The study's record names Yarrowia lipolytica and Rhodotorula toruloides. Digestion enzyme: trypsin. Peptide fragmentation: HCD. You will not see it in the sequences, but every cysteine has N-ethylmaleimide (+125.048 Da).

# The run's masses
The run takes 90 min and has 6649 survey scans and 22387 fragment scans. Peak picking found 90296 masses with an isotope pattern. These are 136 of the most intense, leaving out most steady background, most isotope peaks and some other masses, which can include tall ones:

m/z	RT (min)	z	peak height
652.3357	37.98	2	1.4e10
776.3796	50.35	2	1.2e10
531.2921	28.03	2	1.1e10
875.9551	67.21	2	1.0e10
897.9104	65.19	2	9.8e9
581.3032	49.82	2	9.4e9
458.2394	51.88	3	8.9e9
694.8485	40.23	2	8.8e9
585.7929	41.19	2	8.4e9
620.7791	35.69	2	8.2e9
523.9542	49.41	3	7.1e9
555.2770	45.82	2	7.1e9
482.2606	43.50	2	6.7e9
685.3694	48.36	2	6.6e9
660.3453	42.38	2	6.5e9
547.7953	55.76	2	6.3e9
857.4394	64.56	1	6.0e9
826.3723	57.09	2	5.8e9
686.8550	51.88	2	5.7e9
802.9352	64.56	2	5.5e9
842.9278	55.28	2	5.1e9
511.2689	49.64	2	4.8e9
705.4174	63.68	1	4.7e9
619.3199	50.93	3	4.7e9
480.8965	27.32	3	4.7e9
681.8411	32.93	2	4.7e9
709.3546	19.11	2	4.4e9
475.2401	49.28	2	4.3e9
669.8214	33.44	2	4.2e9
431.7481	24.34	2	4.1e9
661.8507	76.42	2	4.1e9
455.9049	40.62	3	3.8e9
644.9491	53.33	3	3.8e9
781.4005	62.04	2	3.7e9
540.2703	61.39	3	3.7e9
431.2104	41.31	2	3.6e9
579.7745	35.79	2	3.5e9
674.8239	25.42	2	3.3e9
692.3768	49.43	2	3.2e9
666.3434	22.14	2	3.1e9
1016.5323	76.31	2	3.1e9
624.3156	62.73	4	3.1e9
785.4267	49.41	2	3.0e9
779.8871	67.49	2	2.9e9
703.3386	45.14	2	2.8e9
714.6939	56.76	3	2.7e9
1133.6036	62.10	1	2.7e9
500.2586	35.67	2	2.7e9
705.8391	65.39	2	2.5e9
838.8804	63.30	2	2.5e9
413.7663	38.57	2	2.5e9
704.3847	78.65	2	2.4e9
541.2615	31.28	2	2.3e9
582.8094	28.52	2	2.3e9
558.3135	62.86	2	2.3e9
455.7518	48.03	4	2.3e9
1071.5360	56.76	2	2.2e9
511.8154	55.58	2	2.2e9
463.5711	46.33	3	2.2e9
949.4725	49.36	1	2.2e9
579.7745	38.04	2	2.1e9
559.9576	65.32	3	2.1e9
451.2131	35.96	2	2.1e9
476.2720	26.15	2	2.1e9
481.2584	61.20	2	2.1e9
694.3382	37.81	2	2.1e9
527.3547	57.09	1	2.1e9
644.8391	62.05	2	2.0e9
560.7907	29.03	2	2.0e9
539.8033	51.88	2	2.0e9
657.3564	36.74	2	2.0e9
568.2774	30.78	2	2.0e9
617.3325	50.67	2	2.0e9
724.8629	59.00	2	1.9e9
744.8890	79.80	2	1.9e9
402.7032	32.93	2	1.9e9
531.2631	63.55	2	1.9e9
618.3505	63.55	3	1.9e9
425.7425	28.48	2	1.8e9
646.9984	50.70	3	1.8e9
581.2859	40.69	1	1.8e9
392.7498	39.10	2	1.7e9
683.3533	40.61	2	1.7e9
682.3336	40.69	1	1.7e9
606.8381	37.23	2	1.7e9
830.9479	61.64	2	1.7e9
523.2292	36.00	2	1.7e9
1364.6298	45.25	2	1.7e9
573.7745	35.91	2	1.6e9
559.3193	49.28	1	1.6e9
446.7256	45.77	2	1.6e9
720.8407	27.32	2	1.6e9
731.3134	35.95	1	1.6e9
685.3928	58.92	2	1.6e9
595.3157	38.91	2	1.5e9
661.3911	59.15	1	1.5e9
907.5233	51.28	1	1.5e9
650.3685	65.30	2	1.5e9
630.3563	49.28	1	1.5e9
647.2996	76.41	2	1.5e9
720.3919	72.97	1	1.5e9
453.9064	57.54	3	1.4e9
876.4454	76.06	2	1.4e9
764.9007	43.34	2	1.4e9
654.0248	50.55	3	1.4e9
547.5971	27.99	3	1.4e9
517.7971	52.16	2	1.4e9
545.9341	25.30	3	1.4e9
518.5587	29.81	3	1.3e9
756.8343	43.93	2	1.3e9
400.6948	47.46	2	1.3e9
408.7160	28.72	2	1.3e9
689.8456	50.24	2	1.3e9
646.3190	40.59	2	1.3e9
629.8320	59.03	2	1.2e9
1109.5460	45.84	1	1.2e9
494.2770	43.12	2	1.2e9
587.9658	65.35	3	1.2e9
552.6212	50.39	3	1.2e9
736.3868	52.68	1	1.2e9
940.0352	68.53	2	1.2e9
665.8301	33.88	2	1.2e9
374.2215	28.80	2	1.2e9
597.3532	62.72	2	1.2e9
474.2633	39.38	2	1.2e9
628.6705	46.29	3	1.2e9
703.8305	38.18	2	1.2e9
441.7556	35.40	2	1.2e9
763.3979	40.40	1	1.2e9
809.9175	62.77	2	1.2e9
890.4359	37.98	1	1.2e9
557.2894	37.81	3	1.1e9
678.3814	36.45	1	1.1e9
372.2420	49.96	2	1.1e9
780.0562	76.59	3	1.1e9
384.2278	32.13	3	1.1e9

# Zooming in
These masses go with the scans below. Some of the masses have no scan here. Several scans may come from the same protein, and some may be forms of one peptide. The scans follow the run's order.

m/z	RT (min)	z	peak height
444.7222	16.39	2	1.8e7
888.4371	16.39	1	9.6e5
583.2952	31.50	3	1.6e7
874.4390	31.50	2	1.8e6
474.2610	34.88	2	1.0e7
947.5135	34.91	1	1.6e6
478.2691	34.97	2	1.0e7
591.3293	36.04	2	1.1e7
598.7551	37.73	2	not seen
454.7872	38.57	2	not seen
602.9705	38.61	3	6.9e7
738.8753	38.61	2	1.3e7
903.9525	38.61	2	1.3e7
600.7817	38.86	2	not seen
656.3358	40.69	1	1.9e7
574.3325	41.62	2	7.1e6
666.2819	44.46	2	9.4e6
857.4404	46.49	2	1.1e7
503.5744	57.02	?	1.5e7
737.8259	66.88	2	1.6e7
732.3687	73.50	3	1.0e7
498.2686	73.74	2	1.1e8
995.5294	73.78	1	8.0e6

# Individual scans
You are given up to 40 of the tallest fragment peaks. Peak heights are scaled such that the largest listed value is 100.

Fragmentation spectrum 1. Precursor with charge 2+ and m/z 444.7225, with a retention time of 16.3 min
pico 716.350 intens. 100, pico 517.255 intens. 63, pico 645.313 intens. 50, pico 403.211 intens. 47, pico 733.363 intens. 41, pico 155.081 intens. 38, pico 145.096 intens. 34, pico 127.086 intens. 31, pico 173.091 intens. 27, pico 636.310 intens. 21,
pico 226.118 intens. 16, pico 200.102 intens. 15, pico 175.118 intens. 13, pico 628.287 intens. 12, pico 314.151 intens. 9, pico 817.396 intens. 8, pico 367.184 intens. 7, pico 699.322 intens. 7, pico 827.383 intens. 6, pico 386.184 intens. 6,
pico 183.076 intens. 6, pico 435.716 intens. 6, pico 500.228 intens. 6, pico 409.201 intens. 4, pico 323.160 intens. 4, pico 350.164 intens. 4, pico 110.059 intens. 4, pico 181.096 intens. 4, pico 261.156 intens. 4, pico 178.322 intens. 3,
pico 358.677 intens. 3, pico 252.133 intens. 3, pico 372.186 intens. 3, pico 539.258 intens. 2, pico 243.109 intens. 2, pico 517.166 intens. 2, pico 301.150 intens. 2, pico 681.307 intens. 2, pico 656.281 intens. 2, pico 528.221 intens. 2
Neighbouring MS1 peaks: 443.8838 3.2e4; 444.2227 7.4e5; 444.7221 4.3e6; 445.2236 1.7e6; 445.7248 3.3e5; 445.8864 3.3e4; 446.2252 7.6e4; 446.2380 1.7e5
Ranking:
1. ATAQNPMR (high, 98%)
Source protein: Ribosomal protein L5 domain-containing protein (AAT19DRAFT_16754, A0A2T0A4C1)
Annotation: 175.118 -> y1 | 403.211 -> y3 | 517.255 -> y4 | 645.313 -> y5 | 323.160 -> y5^2 | 716.350 -> y6 | 358.677 -> y6^2 | 817.396 -> y7 | 409.201 -> y7^2 | 173.091 -> b2 | 372.186 -> b4 | 386.184 -> y3-NH3 | 500.228 -> y4-NH3 | 628.287 -> y5-NH3 | 699.322 -> y6-NH3 | 350.164 -> y6-NH3^2 | 155.081 -> b2-H2O | 226.118 -> b3-H2O | 145.096 -> a2 | 435.716 -> p-H2O^2 | 200.102 -> internal-AQ | 243.109 -> internal-QN | 301.150 -> internal-TAQ

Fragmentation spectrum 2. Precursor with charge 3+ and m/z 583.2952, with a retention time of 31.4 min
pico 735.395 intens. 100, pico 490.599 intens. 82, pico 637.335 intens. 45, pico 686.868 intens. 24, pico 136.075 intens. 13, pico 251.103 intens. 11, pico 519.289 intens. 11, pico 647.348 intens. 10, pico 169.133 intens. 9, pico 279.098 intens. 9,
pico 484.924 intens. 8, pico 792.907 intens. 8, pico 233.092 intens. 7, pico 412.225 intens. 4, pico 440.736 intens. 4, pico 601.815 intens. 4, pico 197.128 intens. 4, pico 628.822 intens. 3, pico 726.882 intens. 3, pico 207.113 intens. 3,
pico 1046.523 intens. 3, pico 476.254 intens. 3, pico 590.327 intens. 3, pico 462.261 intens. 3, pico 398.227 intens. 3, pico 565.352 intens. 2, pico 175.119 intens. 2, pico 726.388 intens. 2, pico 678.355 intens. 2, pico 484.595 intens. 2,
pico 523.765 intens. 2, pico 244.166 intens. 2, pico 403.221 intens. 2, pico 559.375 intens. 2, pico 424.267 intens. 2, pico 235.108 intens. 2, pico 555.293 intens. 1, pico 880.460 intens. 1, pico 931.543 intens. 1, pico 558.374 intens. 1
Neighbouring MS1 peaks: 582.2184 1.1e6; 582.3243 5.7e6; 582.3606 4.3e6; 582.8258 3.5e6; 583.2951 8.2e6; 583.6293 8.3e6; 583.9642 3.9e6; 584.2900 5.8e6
Ranking:
1. YDPVARPSSQGAGSLSR (high, 99%)
Source protein: Sister chromatid cohesion protein (FGENESH: predicted gene_14.261, A0A0K3CQW4)
Annotation: 175.119 -> y1 | 519.289 -> y5 | 590.327 -> y6 | 647.348 -> y7 | 1046.523 -> y11 | 523.765 -> y11^2 | 601.815 -> y12^2 | 637.335 -> y13^2 | 686.868 -> y14^2 | 735.395 -> y15^2 | 490.599 -> y15^3 | 792.907 -> y16^2 | 279.098 -> b2 | 628.822 -> y13-NH3^2 | 678.355 -> y14-NH3^2 | 726.388 -> y15-H2O^2 | 726.882 -> y15-NH3^2 | 251.103 -> a2 | 169.133 -> internal-PV-CO | 197.128 -> internal-PV | 424.267 -> internal-PVAR | 136.075 -> Imm-Y

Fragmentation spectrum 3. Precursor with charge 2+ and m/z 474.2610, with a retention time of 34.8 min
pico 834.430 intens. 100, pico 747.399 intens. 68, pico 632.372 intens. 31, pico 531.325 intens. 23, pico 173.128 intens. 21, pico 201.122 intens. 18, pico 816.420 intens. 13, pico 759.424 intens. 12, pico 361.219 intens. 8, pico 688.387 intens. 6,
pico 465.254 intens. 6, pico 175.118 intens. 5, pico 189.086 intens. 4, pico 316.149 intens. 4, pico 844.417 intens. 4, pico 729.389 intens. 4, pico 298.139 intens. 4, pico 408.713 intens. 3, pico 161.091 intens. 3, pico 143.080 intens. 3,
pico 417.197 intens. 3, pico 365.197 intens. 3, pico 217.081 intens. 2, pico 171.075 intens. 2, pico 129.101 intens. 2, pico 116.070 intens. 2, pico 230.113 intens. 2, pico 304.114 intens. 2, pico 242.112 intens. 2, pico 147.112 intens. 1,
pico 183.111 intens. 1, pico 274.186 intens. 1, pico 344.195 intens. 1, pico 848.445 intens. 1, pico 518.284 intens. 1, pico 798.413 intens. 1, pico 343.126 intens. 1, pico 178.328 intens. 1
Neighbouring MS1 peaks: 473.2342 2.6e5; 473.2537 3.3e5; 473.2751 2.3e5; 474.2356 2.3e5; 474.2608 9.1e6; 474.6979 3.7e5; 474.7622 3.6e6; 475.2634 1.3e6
Ranking:
1. ISDTGLSVR (high, 99%)
Source protein: Sister chromatid cohesion protein (FGENESH: predicted gene_14.261, A0A0K3CQW4)
Annotation: 175.118 -> y1 | 274.186 -> y2 | 361.219 -> y3 | 531.325 -> y5 | 632.372 -> y6 | 747.399 -> y7 | 834.430 -> y8 | 201.122 -> b2 | 316.149 -> b3 | 417.197 -> b4 | 344.195 -> y3-NH3 | 729.389 -> y7-H2O | 365.197 -> y7-H2O^2 | 816.420 -> y8-H2O | 408.713 -> y8-H2O^2 | 183.111 -> b2-H2O | 298.139 -> b3-H2O | 173.128 -> a2 | 465.254 -> p-H2O^2 | 189.086 -> internal-DT-CO | 217.081 -> internal-DT | 304.114 -> internal-SDT

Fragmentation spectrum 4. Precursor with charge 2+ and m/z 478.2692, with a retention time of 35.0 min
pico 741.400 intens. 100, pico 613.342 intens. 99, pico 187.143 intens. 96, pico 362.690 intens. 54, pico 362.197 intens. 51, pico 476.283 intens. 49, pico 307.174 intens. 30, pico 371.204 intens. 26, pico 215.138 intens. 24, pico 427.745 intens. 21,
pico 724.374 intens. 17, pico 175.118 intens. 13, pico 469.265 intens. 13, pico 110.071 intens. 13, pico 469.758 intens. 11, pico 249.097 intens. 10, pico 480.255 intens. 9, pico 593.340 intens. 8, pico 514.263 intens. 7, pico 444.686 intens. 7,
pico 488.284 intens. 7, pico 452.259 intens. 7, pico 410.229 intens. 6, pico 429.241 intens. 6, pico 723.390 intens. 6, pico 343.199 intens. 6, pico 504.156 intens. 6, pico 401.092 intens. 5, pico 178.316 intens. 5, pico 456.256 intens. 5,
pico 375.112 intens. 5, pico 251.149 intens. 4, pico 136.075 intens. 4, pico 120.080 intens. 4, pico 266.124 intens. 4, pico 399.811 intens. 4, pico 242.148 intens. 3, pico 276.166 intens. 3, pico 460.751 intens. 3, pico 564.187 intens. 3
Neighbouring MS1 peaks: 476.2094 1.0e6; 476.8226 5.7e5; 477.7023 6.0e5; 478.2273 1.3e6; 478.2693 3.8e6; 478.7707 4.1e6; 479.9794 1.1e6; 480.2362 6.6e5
Ranking:
1. TLQVTHTR (medium, 65%)
Annotation: 175.118 -> y1 | 276.166 -> y2 | 613.342 -> y5 | 307.174 -> y5^2 | 741.400 -> y6 | 371.204 -> y6^2 | 427.745 -> y7^2 | 215.138 -> b2 | 343.199 -> b3 | 723.390 -> y6-H2O | 724.374 -> y6-NH3 | 362.197 -> y6-H2O^2 | 362.690 -> y6-NH3^2 | 187.143 -> a2 | 469.265 -> p-H2O^2 | 469.758 -> p-NH3^2 | 242.148 -> internal-LQ | 110.071 -> Imm-H

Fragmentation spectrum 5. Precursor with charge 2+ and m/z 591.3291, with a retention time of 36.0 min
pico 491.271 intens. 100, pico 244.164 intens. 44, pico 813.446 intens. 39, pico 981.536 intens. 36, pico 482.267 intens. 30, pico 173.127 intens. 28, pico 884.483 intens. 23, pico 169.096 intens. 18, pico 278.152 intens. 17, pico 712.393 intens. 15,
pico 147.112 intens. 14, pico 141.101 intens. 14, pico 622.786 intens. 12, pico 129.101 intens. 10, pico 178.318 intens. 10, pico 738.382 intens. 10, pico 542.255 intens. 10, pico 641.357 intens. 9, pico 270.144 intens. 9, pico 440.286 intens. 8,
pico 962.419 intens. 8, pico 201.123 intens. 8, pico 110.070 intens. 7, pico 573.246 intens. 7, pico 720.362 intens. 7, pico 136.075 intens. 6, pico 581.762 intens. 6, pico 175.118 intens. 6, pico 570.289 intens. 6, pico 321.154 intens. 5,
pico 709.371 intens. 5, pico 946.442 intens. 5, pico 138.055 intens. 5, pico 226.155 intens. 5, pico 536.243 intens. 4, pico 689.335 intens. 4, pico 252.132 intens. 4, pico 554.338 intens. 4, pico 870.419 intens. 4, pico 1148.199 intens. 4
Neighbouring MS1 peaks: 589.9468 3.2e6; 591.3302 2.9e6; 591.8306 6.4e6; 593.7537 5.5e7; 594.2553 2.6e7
Ranking:
1. SLPATASNPVPK (high, 99%)
Source protein: Rrp15p-domain containing protein (FGENESH: predicted gene_3.144, A0A0K3CB27)
Annotation: 147.112 -> y1 | 244.164 -> y2 | 440.286 -> y4 | 641.357 -> y6 | 712.393 -> y7 | 813.446 -> y8 | 884.483 -> y9 | 981.536 -> y10 | 491.271 -> y10^2 | 201.123 -> b2 | 129.101 -> y1-H2O | 226.155 -> y2-H2O | 482.267 -> y10-H2O^2 | 173.127 -> a2 | 141.101 -> internal-PA-CO | 169.096 -> internal-PA | 252.132 -> internal-PAT-H2O | 270.144 -> internal-PAT | 542.255 -> internal-PATASN

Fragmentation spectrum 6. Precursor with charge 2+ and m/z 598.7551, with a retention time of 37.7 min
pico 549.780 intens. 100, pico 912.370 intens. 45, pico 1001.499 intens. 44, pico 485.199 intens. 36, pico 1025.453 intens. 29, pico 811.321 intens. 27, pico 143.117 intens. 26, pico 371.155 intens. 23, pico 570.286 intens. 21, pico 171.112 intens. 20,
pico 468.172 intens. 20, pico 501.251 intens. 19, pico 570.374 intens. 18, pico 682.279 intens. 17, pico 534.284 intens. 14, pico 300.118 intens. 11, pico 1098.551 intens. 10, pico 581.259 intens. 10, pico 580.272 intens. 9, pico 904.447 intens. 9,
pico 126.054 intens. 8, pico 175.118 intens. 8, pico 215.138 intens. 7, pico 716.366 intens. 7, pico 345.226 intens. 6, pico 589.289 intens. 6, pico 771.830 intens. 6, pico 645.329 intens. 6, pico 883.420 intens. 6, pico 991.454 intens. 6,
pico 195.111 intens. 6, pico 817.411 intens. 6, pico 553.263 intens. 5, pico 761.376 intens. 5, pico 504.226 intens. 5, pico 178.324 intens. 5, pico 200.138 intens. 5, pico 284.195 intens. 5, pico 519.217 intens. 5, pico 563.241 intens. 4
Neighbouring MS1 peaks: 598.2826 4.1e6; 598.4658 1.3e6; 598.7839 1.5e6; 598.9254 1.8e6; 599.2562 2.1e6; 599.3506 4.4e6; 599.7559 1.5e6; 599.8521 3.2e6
Ranking: no peptide assigned

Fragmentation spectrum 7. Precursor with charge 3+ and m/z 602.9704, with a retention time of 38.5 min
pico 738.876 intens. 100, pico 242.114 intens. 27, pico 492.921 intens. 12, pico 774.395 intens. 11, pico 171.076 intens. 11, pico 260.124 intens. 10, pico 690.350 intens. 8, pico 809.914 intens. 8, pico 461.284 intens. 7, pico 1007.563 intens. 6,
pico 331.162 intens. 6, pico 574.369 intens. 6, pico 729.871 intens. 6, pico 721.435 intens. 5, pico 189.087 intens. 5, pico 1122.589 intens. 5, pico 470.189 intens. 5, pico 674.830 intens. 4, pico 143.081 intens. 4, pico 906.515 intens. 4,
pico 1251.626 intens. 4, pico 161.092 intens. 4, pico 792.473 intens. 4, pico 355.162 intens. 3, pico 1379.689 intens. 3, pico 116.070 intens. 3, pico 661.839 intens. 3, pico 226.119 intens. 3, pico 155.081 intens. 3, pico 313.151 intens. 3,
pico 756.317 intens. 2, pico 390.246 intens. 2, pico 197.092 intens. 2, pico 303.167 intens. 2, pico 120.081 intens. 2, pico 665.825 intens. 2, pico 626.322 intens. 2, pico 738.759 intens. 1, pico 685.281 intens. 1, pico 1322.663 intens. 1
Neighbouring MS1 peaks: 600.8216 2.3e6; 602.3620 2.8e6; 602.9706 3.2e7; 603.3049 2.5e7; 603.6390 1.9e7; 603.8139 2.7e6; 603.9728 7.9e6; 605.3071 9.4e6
Ranking:
1. STAAPGAEDTNAFIASRK (high, 99%)
Source protein: FGENESH: predicted gene_3.229 protein (FGENESH: predicted gene_3.229, A0A0K3CBB0)
Annotation: 390.246 -> y3 | 461.284 -> y4 | 574.369 -> y5 | 721.435 -> y6 | 792.473 -> y7 | 906.515 -> y8 | 1007.563 -> y9 | 1122.589 -> y10 | 1251.626 -> y11 | 626.322 -> y11^2 | 1322.663 -> y12 | 661.839 -> y12^2 | 1379.689 -> y13 | 690.350 -> y13^2 | 738.876 -> y14^2 | 774.395 -> y15^2 | 809.914 -> y16^2 | 189.087 -> b2 | 260.124 -> b3 | 331.162 -> b4 | 729.871 -> y14-H2O^2 | 171.076 -> b2-H2O | 242.114 -> b3-H2O | 313.151 -> b4-H2O | 161.092 -> a2 | 303.167 -> a4 | 143.081 -> internal-AA | 155.081 -> internal-PG | 226.119 -> internal-APG | 355.162 -> internal-PGAE | 470.189 -> internal-PGAED | 120.081 -> Imm-F

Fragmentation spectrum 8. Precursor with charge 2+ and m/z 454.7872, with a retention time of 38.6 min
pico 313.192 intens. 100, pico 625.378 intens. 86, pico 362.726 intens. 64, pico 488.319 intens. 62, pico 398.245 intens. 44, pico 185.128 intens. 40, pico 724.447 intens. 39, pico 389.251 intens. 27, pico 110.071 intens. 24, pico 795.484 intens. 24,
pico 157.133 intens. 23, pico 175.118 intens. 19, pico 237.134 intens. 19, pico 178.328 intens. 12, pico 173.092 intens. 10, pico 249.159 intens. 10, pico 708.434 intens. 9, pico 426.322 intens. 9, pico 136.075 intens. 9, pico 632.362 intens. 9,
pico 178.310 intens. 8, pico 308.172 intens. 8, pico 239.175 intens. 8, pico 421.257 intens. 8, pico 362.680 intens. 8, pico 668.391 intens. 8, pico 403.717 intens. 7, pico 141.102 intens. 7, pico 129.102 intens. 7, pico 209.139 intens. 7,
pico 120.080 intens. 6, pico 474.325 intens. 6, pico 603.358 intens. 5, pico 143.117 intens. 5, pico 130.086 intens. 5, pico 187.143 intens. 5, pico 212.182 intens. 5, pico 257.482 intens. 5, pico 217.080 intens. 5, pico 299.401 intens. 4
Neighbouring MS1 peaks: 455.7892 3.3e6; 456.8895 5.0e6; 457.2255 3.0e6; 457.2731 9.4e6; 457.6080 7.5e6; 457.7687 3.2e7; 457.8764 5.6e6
Ranking:
1. IAVHVTIR (high, 99%)
Source protein: Ribosomal protein L5 domain-containing protein (AAT19DRAFT_16754, A0A2T0A4C1)
Annotation: 175.118 -> y1 | 389.251 -> y3 | 488.319 -> y4 | 625.378 -> y5 | 313.192 -> y5^2 | 724.447 -> y6 | 362.726 -> y6^2 | 795.484 -> y7 | 398.245 -> y7^2 | 185.128 -> b2 | 421.257 -> b4 | 603.358 -> b6-H2O | 157.133 -> a2 | 209.139 -> internal-VH-CO | 237.134 -> internal-VH | 308.172 -> internal-AVH | 110.071 -> Imm-H

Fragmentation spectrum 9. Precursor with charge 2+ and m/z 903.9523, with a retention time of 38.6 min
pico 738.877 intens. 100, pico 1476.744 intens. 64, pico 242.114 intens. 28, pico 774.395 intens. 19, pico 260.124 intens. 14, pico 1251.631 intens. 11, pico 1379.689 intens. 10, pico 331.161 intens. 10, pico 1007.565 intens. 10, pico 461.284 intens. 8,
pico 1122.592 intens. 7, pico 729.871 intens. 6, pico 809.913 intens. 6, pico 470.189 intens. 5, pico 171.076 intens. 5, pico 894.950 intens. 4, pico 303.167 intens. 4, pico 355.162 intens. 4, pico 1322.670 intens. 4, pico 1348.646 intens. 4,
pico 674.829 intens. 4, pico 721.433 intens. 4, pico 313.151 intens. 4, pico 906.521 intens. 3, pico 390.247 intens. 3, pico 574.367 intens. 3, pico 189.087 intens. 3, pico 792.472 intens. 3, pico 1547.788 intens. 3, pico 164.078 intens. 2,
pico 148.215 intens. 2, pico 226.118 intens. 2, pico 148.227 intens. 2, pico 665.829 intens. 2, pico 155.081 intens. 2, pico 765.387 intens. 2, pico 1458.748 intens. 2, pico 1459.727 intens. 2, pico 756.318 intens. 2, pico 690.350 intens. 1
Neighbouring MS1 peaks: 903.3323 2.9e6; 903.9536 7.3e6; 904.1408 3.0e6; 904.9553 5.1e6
Same neutral mass as scan 7, in a different charge state and at about the same time. The peaks in common include scan 7's y10, y11, y12, y13, y13^2, y14^2, y15^2 and y16^2.
Ranking:
1. STAAPGAEDTNAFIASRK (high, 99%)
Source protein: FGENESH: predicted gene_3.229 protein (FGENESH: predicted gene_3.229, A0A0K3CBB0)
Annotation: 390.247 -> y3 | 461.284 -> y4 | 574.367 -> y5 | 721.433 -> y6 | 792.472 -> y7 | 906.521 -> y8 | 1007.565 -> y9 | 1122.592 -> y10 | 1251.631 -> y11 | 1322.670 -> y12 | 1379.689 -> y13 | 690.350 -> y13^2 | 1476.744 -> y14 | 738.877 -> y14^2 | 1547.788 -> y15 | 774.395 -> y15^2 | 809.913 -> y16^2 | 189.087 -> b2 | 260.124 -> b3 | 331.161 -> b4 | 1459.727 -> y14-NH3 | 729.871 -> y14-H2O^2 | 765.387 -> y15-H2O^2 | 171.076 -> b2-H2O | 242.114 -> b3-H2O | 313.151 -> b4-H2O | 303.167 -> a4 | 894.950 -> p-H2O^2 | 155.081 -> internal-PG | 226.118 -> internal-APG | 355.162 -> internal-PGAE | 470.189 -> internal-PGAED

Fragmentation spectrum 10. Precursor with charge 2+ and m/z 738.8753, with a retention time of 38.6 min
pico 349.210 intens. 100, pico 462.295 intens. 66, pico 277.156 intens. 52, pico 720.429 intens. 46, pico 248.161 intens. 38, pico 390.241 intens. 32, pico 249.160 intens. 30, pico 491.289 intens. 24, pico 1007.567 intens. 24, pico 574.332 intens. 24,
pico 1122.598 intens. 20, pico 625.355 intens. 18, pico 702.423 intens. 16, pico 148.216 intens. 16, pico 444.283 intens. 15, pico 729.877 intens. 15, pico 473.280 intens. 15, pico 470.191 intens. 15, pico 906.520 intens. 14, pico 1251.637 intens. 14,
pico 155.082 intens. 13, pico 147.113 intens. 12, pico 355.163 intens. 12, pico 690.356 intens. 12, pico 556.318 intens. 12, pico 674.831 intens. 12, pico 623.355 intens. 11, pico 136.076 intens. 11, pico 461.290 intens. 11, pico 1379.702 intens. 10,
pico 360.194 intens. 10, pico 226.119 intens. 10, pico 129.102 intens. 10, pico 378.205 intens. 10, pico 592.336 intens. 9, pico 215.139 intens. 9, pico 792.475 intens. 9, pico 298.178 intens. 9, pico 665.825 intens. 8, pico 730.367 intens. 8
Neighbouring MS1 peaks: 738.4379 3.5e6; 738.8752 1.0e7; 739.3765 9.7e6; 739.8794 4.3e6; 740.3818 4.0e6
Relative to scan 7, this peptide measures about 330.15 Da lighter. The two peak together, so the shorter may have broken off the longer in the ion source. The peaks in common include that scan's y4, y7, y8, y9, y10, y11, y13 and y13^2.
Ranking:
1. PGAEDTNAFIASRK (high, 99%)
Source protein: FGENESH: predicted gene_3.229 protein (FGENESH: predicted gene_3.229, A0A0K3CBB0)
Annotation: 147.113 -> y1 | 461.290 -> y4 | 792.475 -> y7 | 906.520 -> y8 | 1007.567 -> y9 | 1122.598 -> y10 | 1251.637 -> y11 | 1379.702 -> y13 | 690.356 -> y13^2 | 155.082 -> b2 | 226.119 -> b3 | 355.163 -> b4 | 470.191 -> b5 | 665.825 -> b13^2 | 129.102 -> y1-H2O | 729.877 -> p-H2O^2 | 730.367 -> p-NH3^2

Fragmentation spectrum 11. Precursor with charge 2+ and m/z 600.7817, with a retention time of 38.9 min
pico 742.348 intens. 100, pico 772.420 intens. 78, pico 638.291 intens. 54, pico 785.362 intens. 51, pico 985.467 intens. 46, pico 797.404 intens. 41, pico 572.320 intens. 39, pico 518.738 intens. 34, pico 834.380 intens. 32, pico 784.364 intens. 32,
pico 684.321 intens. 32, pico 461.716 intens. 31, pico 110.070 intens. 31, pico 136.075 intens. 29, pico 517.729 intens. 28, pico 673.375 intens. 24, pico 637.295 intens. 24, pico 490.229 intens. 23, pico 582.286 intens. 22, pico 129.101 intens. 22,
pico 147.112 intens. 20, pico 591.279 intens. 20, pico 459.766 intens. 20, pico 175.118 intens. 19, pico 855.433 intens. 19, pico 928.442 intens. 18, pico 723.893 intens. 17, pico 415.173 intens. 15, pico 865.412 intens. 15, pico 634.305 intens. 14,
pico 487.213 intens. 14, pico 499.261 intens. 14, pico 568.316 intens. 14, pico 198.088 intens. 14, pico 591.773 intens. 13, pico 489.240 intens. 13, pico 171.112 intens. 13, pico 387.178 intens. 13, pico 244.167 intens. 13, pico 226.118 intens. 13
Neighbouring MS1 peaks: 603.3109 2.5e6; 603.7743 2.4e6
Ranking:
1. GSAGMLDYSATK (fairly high, 90%)
Source protein: RHTO0S10e05050g1_1 (RHTO0S_10e05050g, A0A061BDR4)
Annotation: 147.112 -> y1 | 684.321 -> y6 | 797.404 -> y7 | 928.442 -> y8 | 985.467 -> y9 | 129.101 -> y1-H2O | 198.088 -> b3-H2O | 591.773 -> p-H2O^2 | 136.075 -> Imm-Y

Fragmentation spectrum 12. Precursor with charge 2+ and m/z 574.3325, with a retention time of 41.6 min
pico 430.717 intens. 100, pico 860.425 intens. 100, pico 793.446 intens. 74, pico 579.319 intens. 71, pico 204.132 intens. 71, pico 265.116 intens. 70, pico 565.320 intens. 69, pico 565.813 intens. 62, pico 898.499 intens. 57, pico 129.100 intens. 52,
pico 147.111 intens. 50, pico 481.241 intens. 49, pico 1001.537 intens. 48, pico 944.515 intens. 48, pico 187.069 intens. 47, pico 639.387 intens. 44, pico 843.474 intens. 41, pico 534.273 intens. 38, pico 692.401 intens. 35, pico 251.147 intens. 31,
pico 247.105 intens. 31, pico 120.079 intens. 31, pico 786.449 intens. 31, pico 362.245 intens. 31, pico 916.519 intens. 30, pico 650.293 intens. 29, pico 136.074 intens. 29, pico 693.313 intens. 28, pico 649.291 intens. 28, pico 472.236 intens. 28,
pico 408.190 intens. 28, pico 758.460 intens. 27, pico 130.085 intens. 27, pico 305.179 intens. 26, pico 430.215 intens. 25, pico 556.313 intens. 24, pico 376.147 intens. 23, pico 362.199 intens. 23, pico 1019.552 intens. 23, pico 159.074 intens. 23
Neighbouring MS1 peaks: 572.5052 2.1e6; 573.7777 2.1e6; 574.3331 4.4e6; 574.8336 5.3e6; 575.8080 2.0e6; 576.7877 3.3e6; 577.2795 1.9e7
Ranking:
1. RALLAGGFGTGK (fairly high, 90%)
Source protein: Sulfate permease (Rt10032_c02g0652, A0A511K9G8)
Annotation: 147.111 -> y1 | 204.132 -> y2 | 305.179 -> y3 | 362.199 -> y4 | 639.387 -> b7 | 786.449 -> b8 | 843.474 -> b9 | 944.515 -> b10 | 1001.537 -> b11 | 129.100 -> y1-H2O | 130.085 -> y1-NH3 | 758.460 -> a8 | 916.519 -> a10 | 565.320 -> p-H2O^2 | 565.813 -> p-NH3^2 | 120.079 -> Imm-F

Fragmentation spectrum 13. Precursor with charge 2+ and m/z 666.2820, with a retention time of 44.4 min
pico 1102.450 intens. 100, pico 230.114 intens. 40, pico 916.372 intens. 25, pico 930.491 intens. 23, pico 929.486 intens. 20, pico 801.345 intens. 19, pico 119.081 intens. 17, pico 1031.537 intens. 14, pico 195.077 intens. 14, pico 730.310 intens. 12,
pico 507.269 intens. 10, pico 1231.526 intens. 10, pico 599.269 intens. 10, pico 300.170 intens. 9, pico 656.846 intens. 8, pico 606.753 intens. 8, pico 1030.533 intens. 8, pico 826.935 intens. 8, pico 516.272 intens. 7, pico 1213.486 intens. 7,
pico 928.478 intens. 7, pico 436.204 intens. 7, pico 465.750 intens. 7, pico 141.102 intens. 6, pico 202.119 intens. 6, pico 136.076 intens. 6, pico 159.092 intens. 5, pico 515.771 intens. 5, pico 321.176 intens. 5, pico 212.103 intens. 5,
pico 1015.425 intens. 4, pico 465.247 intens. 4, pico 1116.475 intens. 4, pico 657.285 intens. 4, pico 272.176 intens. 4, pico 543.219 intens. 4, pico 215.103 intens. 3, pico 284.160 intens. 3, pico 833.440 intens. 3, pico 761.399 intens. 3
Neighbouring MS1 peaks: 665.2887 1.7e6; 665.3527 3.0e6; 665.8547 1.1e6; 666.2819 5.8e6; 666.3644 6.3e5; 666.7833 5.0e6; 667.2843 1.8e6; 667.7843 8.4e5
Ranking:
1. TQWDAMYDSSK (high, 99%)
Source protein: Uncharacterized protein (FGENESH: predicted gene_13.23, A0A0K3CNS3)
Annotation: 321.176 -> y3 | 436.204 -> y4 | 599.269 -> y5 | 730.310 -> y6 | 801.345 -> y7 | 916.372 -> y8 | 1102.450 -> y9 | 230.114 -> b2 | 543.219 -> y9-NH3^2 | 1213.486 -> y10-NH3 | 606.753 -> y10-H2O^2 | 212.103 -> b2-H2O | 202.119 -> a2 | 136.076 -> Imm-Y | 159.092 -> Imm-W

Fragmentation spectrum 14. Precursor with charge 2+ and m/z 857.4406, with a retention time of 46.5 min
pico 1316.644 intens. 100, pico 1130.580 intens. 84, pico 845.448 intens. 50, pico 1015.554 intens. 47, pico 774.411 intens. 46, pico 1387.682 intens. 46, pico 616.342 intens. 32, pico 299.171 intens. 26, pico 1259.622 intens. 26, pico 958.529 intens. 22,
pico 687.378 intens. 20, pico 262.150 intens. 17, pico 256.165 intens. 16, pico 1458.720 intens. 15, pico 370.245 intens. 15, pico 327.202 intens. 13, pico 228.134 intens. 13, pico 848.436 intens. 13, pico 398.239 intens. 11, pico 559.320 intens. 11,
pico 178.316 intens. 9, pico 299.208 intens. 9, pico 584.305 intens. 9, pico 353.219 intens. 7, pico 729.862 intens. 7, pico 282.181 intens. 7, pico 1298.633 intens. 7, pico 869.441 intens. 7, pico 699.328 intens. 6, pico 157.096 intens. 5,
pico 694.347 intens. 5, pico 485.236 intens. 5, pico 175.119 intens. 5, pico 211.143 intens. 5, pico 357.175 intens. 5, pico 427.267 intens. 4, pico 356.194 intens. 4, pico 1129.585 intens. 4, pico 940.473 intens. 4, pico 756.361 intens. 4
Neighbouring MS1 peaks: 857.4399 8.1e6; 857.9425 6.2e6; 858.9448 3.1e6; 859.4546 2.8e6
Ranking:
1. VGVAAGEN(+0.98)GLASAGPTVSR (high, 99%)
Source protein: Rrp15p-domain containing protein (FGENESH: predicted gene_3.144, A0A0K3CB27)
Annotation: 175.119 -> y1 | 262.150 -> y2 | 559.320 -> y5 | 616.342 -> y6 | 687.378 -> y7 | 774.411 -> y8 | 845.448 -> y9 | 958.529 -> y10 | 1015.554 -> y11 | 1130.580 -> y12 | 1259.622 -> y13 | 1316.644 -> y14 | 1387.682 -> y15 | 694.347 -> y15^2 | 1458.720 -> y16 | 729.862 -> y16^2 | 157.096 -> b2 | 256.165 -> b3 | 327.202 -> b4 | 398.239 -> b5 | 584.305 -> b7 | 699.328 -> b8 | 869.441 -> b10 | 940.473 -> b11 | 1298.633 -> y14-H2O | 299.208 -> a4 | 370.245 -> a5 | 848.436 -> p-H2O^2 | 228.134 -> internal-GVA | 299.171 -> internal-GVAA | 357.175 -> internal-N(+0.98)GLA

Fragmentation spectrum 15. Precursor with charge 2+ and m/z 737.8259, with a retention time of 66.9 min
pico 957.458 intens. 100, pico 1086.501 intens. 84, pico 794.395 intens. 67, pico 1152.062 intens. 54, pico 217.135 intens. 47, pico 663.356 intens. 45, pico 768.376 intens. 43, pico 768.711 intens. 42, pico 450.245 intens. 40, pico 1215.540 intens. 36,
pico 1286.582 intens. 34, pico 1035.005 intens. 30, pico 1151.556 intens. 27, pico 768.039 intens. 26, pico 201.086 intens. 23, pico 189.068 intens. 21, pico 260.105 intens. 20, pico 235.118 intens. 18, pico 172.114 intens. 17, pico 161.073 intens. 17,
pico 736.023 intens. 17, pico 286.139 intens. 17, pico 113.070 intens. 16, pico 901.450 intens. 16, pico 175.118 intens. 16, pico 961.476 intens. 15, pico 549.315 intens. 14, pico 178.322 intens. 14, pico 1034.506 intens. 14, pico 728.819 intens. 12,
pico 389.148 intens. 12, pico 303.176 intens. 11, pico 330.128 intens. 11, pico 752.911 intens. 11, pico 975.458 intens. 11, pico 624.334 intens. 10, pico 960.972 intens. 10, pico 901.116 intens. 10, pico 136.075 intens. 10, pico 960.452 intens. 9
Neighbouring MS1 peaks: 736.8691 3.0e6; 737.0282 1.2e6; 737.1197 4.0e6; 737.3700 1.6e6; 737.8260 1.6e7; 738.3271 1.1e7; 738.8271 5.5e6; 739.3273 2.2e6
Ranking:
1. GMAEEYMNVFQR (high, 99%)
Source protein: Uncharacterized protein (FGENESH: predicted gene_13.23, A0A0K3CNS3)
Annotation: 175.118 -> y1 | 303.176 -> y2 | 450.245 -> y3 | 549.315 -> y4 | 663.356 -> y5 | 794.395 -> y6 | 957.458 -> y7 | 1086.501 -> y8 | 1215.540 -> y9 | 1286.582 -> y10 | 189.068 -> b2 | 260.105 -> b3 | 389.148 -> b4 | 161.073 -> a2 | 728.819 -> p-H2O^2 | 201.086 -> internal-AE | 330.128 -> internal-AEE | 136.075 -> Imm-Y

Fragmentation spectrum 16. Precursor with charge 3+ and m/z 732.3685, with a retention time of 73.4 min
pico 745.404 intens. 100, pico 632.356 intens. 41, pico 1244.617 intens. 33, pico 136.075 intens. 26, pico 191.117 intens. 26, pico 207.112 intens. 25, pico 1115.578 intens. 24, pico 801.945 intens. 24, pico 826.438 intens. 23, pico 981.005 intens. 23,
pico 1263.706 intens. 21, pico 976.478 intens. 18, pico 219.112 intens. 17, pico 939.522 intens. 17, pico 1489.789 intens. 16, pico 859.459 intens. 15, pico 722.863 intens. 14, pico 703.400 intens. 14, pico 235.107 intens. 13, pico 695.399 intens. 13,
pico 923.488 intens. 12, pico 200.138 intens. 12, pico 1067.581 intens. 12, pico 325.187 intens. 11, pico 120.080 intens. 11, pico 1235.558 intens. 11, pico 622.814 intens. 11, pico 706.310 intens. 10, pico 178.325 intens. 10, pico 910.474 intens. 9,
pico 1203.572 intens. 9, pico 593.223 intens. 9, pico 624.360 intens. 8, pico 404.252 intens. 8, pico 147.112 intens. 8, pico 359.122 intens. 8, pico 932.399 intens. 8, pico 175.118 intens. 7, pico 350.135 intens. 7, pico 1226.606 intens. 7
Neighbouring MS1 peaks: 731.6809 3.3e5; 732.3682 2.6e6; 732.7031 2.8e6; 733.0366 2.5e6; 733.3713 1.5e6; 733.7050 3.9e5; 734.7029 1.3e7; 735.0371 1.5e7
Ranking:
1. YADGADLPEPVQIMAAQHLR (high, 99%)
Source protein: Uncharacterized protein (FGENESH: predicted gene_13.23, A0A0K3CNS3)
Annotation: 175.118 -> y1 | 624.360 -> y5 | 695.399 -> y6 | 826.438 -> y7 | 939.522 -> y8 | 1067.581 -> y9 | 1263.706 -> y11 | 632.356 -> y11^2 | 1489.789 -> y13 | 745.404 -> y13^2 | 801.945 -> y14^2 | 859.459 -> y15^2 | 923.488 -> y17^2 | 981.005 -> y18^2 | 235.107 -> b2 | 350.135 -> b3 | 593.223 -> b6 | 706.310 -> b7 | 932.399 -> b9 | 207.112 -> a2 | 325.187 -> internal-PVQ | 359.122 -> internal-DGAD | 136.075 -> Imm-Y

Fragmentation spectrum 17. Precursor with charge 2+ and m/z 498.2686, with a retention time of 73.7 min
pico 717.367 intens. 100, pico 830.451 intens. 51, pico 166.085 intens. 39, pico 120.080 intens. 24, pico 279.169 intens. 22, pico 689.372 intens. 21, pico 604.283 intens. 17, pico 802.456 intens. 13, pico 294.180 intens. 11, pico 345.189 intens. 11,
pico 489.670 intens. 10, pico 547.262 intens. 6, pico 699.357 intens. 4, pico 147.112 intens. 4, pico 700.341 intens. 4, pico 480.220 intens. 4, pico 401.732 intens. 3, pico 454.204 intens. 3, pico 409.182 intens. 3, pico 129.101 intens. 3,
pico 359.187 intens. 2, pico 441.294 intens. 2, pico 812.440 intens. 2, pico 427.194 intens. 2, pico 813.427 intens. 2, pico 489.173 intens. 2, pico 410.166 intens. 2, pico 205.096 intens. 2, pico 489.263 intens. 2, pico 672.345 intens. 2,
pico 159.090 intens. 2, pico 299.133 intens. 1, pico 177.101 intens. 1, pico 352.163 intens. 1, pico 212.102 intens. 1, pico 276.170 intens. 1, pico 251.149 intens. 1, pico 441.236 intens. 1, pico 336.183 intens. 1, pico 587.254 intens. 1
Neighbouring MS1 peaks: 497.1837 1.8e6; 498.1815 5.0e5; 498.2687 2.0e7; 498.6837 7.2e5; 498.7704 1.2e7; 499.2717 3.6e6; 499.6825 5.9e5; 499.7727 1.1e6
Ranking:
1. QRFDGILF (high, 98%)
Source protein: Ribosomal protein L5 domain-containing protein (AAT19DRAFT_16754, A0A2T0A4C1)
Annotation: 166.085 -> y1 | 279.169 -> y2 | 547.262 -> b4 | 604.283 -> b5 | 717.367 -> b6 | 359.187 -> b6^2 | 830.451 -> b7 | 587.254 -> b5-NH3 | 699.357 -> b6-H2O | 700.341 -> b6-NH3 | 812.440 -> b7-H2O | 813.427 -> b7-NH3 | 689.372 -> a6 | 802.456 -> a7 | 489.263 -> p-H2O^2 | 120.080 -> Imm-F

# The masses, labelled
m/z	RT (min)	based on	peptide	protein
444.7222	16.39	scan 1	ATAQNPMR	Ribosomal protein L5 domain-containing protein (A0A2T0A4C1)
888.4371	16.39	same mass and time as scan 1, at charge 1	ATAQNPMR	Ribosomal protein L5 domain-containing protein (A0A2T0A4C1)
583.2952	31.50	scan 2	YDPVARPSSQGAGSLSR	Sister chromatid cohesion protein (A0A0K3CQW4)
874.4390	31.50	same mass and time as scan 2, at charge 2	YDPVARPSSQGAGSLSR	Sister chromatid cohesion protein (A0A0K3CQW4)
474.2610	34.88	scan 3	ISDTGLSVR	Sister chromatid cohesion protein (A0A0K3CQW4)
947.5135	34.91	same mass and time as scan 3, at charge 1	ISDTGLSVR	Sister chromatid cohesion protein (A0A0K3CQW4)
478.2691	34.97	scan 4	TLQVTHTR (uncertain)	-
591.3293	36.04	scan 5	SLPATASNPVPK	Rrp15p-domain containing protein (A0A0K3CB27)
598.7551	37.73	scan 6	not assigned	-
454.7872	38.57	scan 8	IAVHVTIR	Ribosomal protein L5 domain-containing protein (A0A2T0A4C1)
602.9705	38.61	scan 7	STAAPGAEDTNAFIASRK	FGENESH: predicted gene_3.229 protein (A0A0K3CBB0)
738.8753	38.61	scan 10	PGAEDTNAFIASRK	FGENESH: predicted gene_3.229 protein (A0A0K3CBB0)
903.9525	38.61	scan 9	STAAPGAEDTNAFIASRK	FGENESH: predicted gene_3.229 protein (A0A0K3CBB0)
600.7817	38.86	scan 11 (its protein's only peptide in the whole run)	GSAGMLDYSATK	RHTO0S10e05050g1_1 (A0A061BDR4) (rests on one peptide)
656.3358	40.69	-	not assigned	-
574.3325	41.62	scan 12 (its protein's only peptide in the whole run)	RALLAGGFGTGK	Sulfate permease (A0A511K9G8) (rests on one peptide)
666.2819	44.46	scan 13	TQWDAMYDSSK	Uncharacterized protein (A0A0K3CNS3)
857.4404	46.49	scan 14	VGVAAGEN(+0.98)GLASAGPTVSR	Rrp15p-domain containing protein (A0A0K3CB27)
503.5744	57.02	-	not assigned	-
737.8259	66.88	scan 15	GMAEEYMNVFQR	Uncharacterized protein (A0A0K3CNS3)
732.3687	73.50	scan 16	YADGADLPEPVQIMAAQHLR	Uncharacterized protein (A0A0K3CNS3)
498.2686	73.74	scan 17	QRFDGILF	Ribosomal protein L5 domain-containing protein (A0A2T0A4C1)
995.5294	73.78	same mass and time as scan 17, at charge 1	QRFDGILF	Ribosomal protein L5 domain-containing protein (A0A2T0A4C1)

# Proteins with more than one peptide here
- Scans 1, 8 and 17: 3 peptides of Ribosomal protein L5 domain-containing protein (AAT19DRAFT_16754, A0A2T0A4C1). These scans cover residues 6-13, 68-75 and 168-175 of its 177 residues.
- Scans 2 and 3: 2 peptides of Sister chromatid cohesion protein (FGENESH: predicted gene_14.261, A0A0K3CQW4). These scans cover residues 320-336 and 1270-1278 of its 2042 residues.
- Scans 5 and 14: 2 peptides of Rrp15p-domain containing protein (FGENESH: predicted gene_3.144, A0A0K3CB27). These scans cover residues 119-130 and 251-269 of its 301 residues.
- Scans 7, 9 and 10: 2 peptides of FGENESH: predicted gene_3.229 protein (FGENESH: predicted gene_3.229, A0A0K3CBB0). These scans cover residues 20-37 of its 143 residues.
- Scans 13, 15 and 16: 3 peptides of Uncharacterized protein (FGENESH: predicted gene_13.23, A0A0K3CNS3). These scans cover residues 300-310, 336-355 and 389-400 of its 544 residues.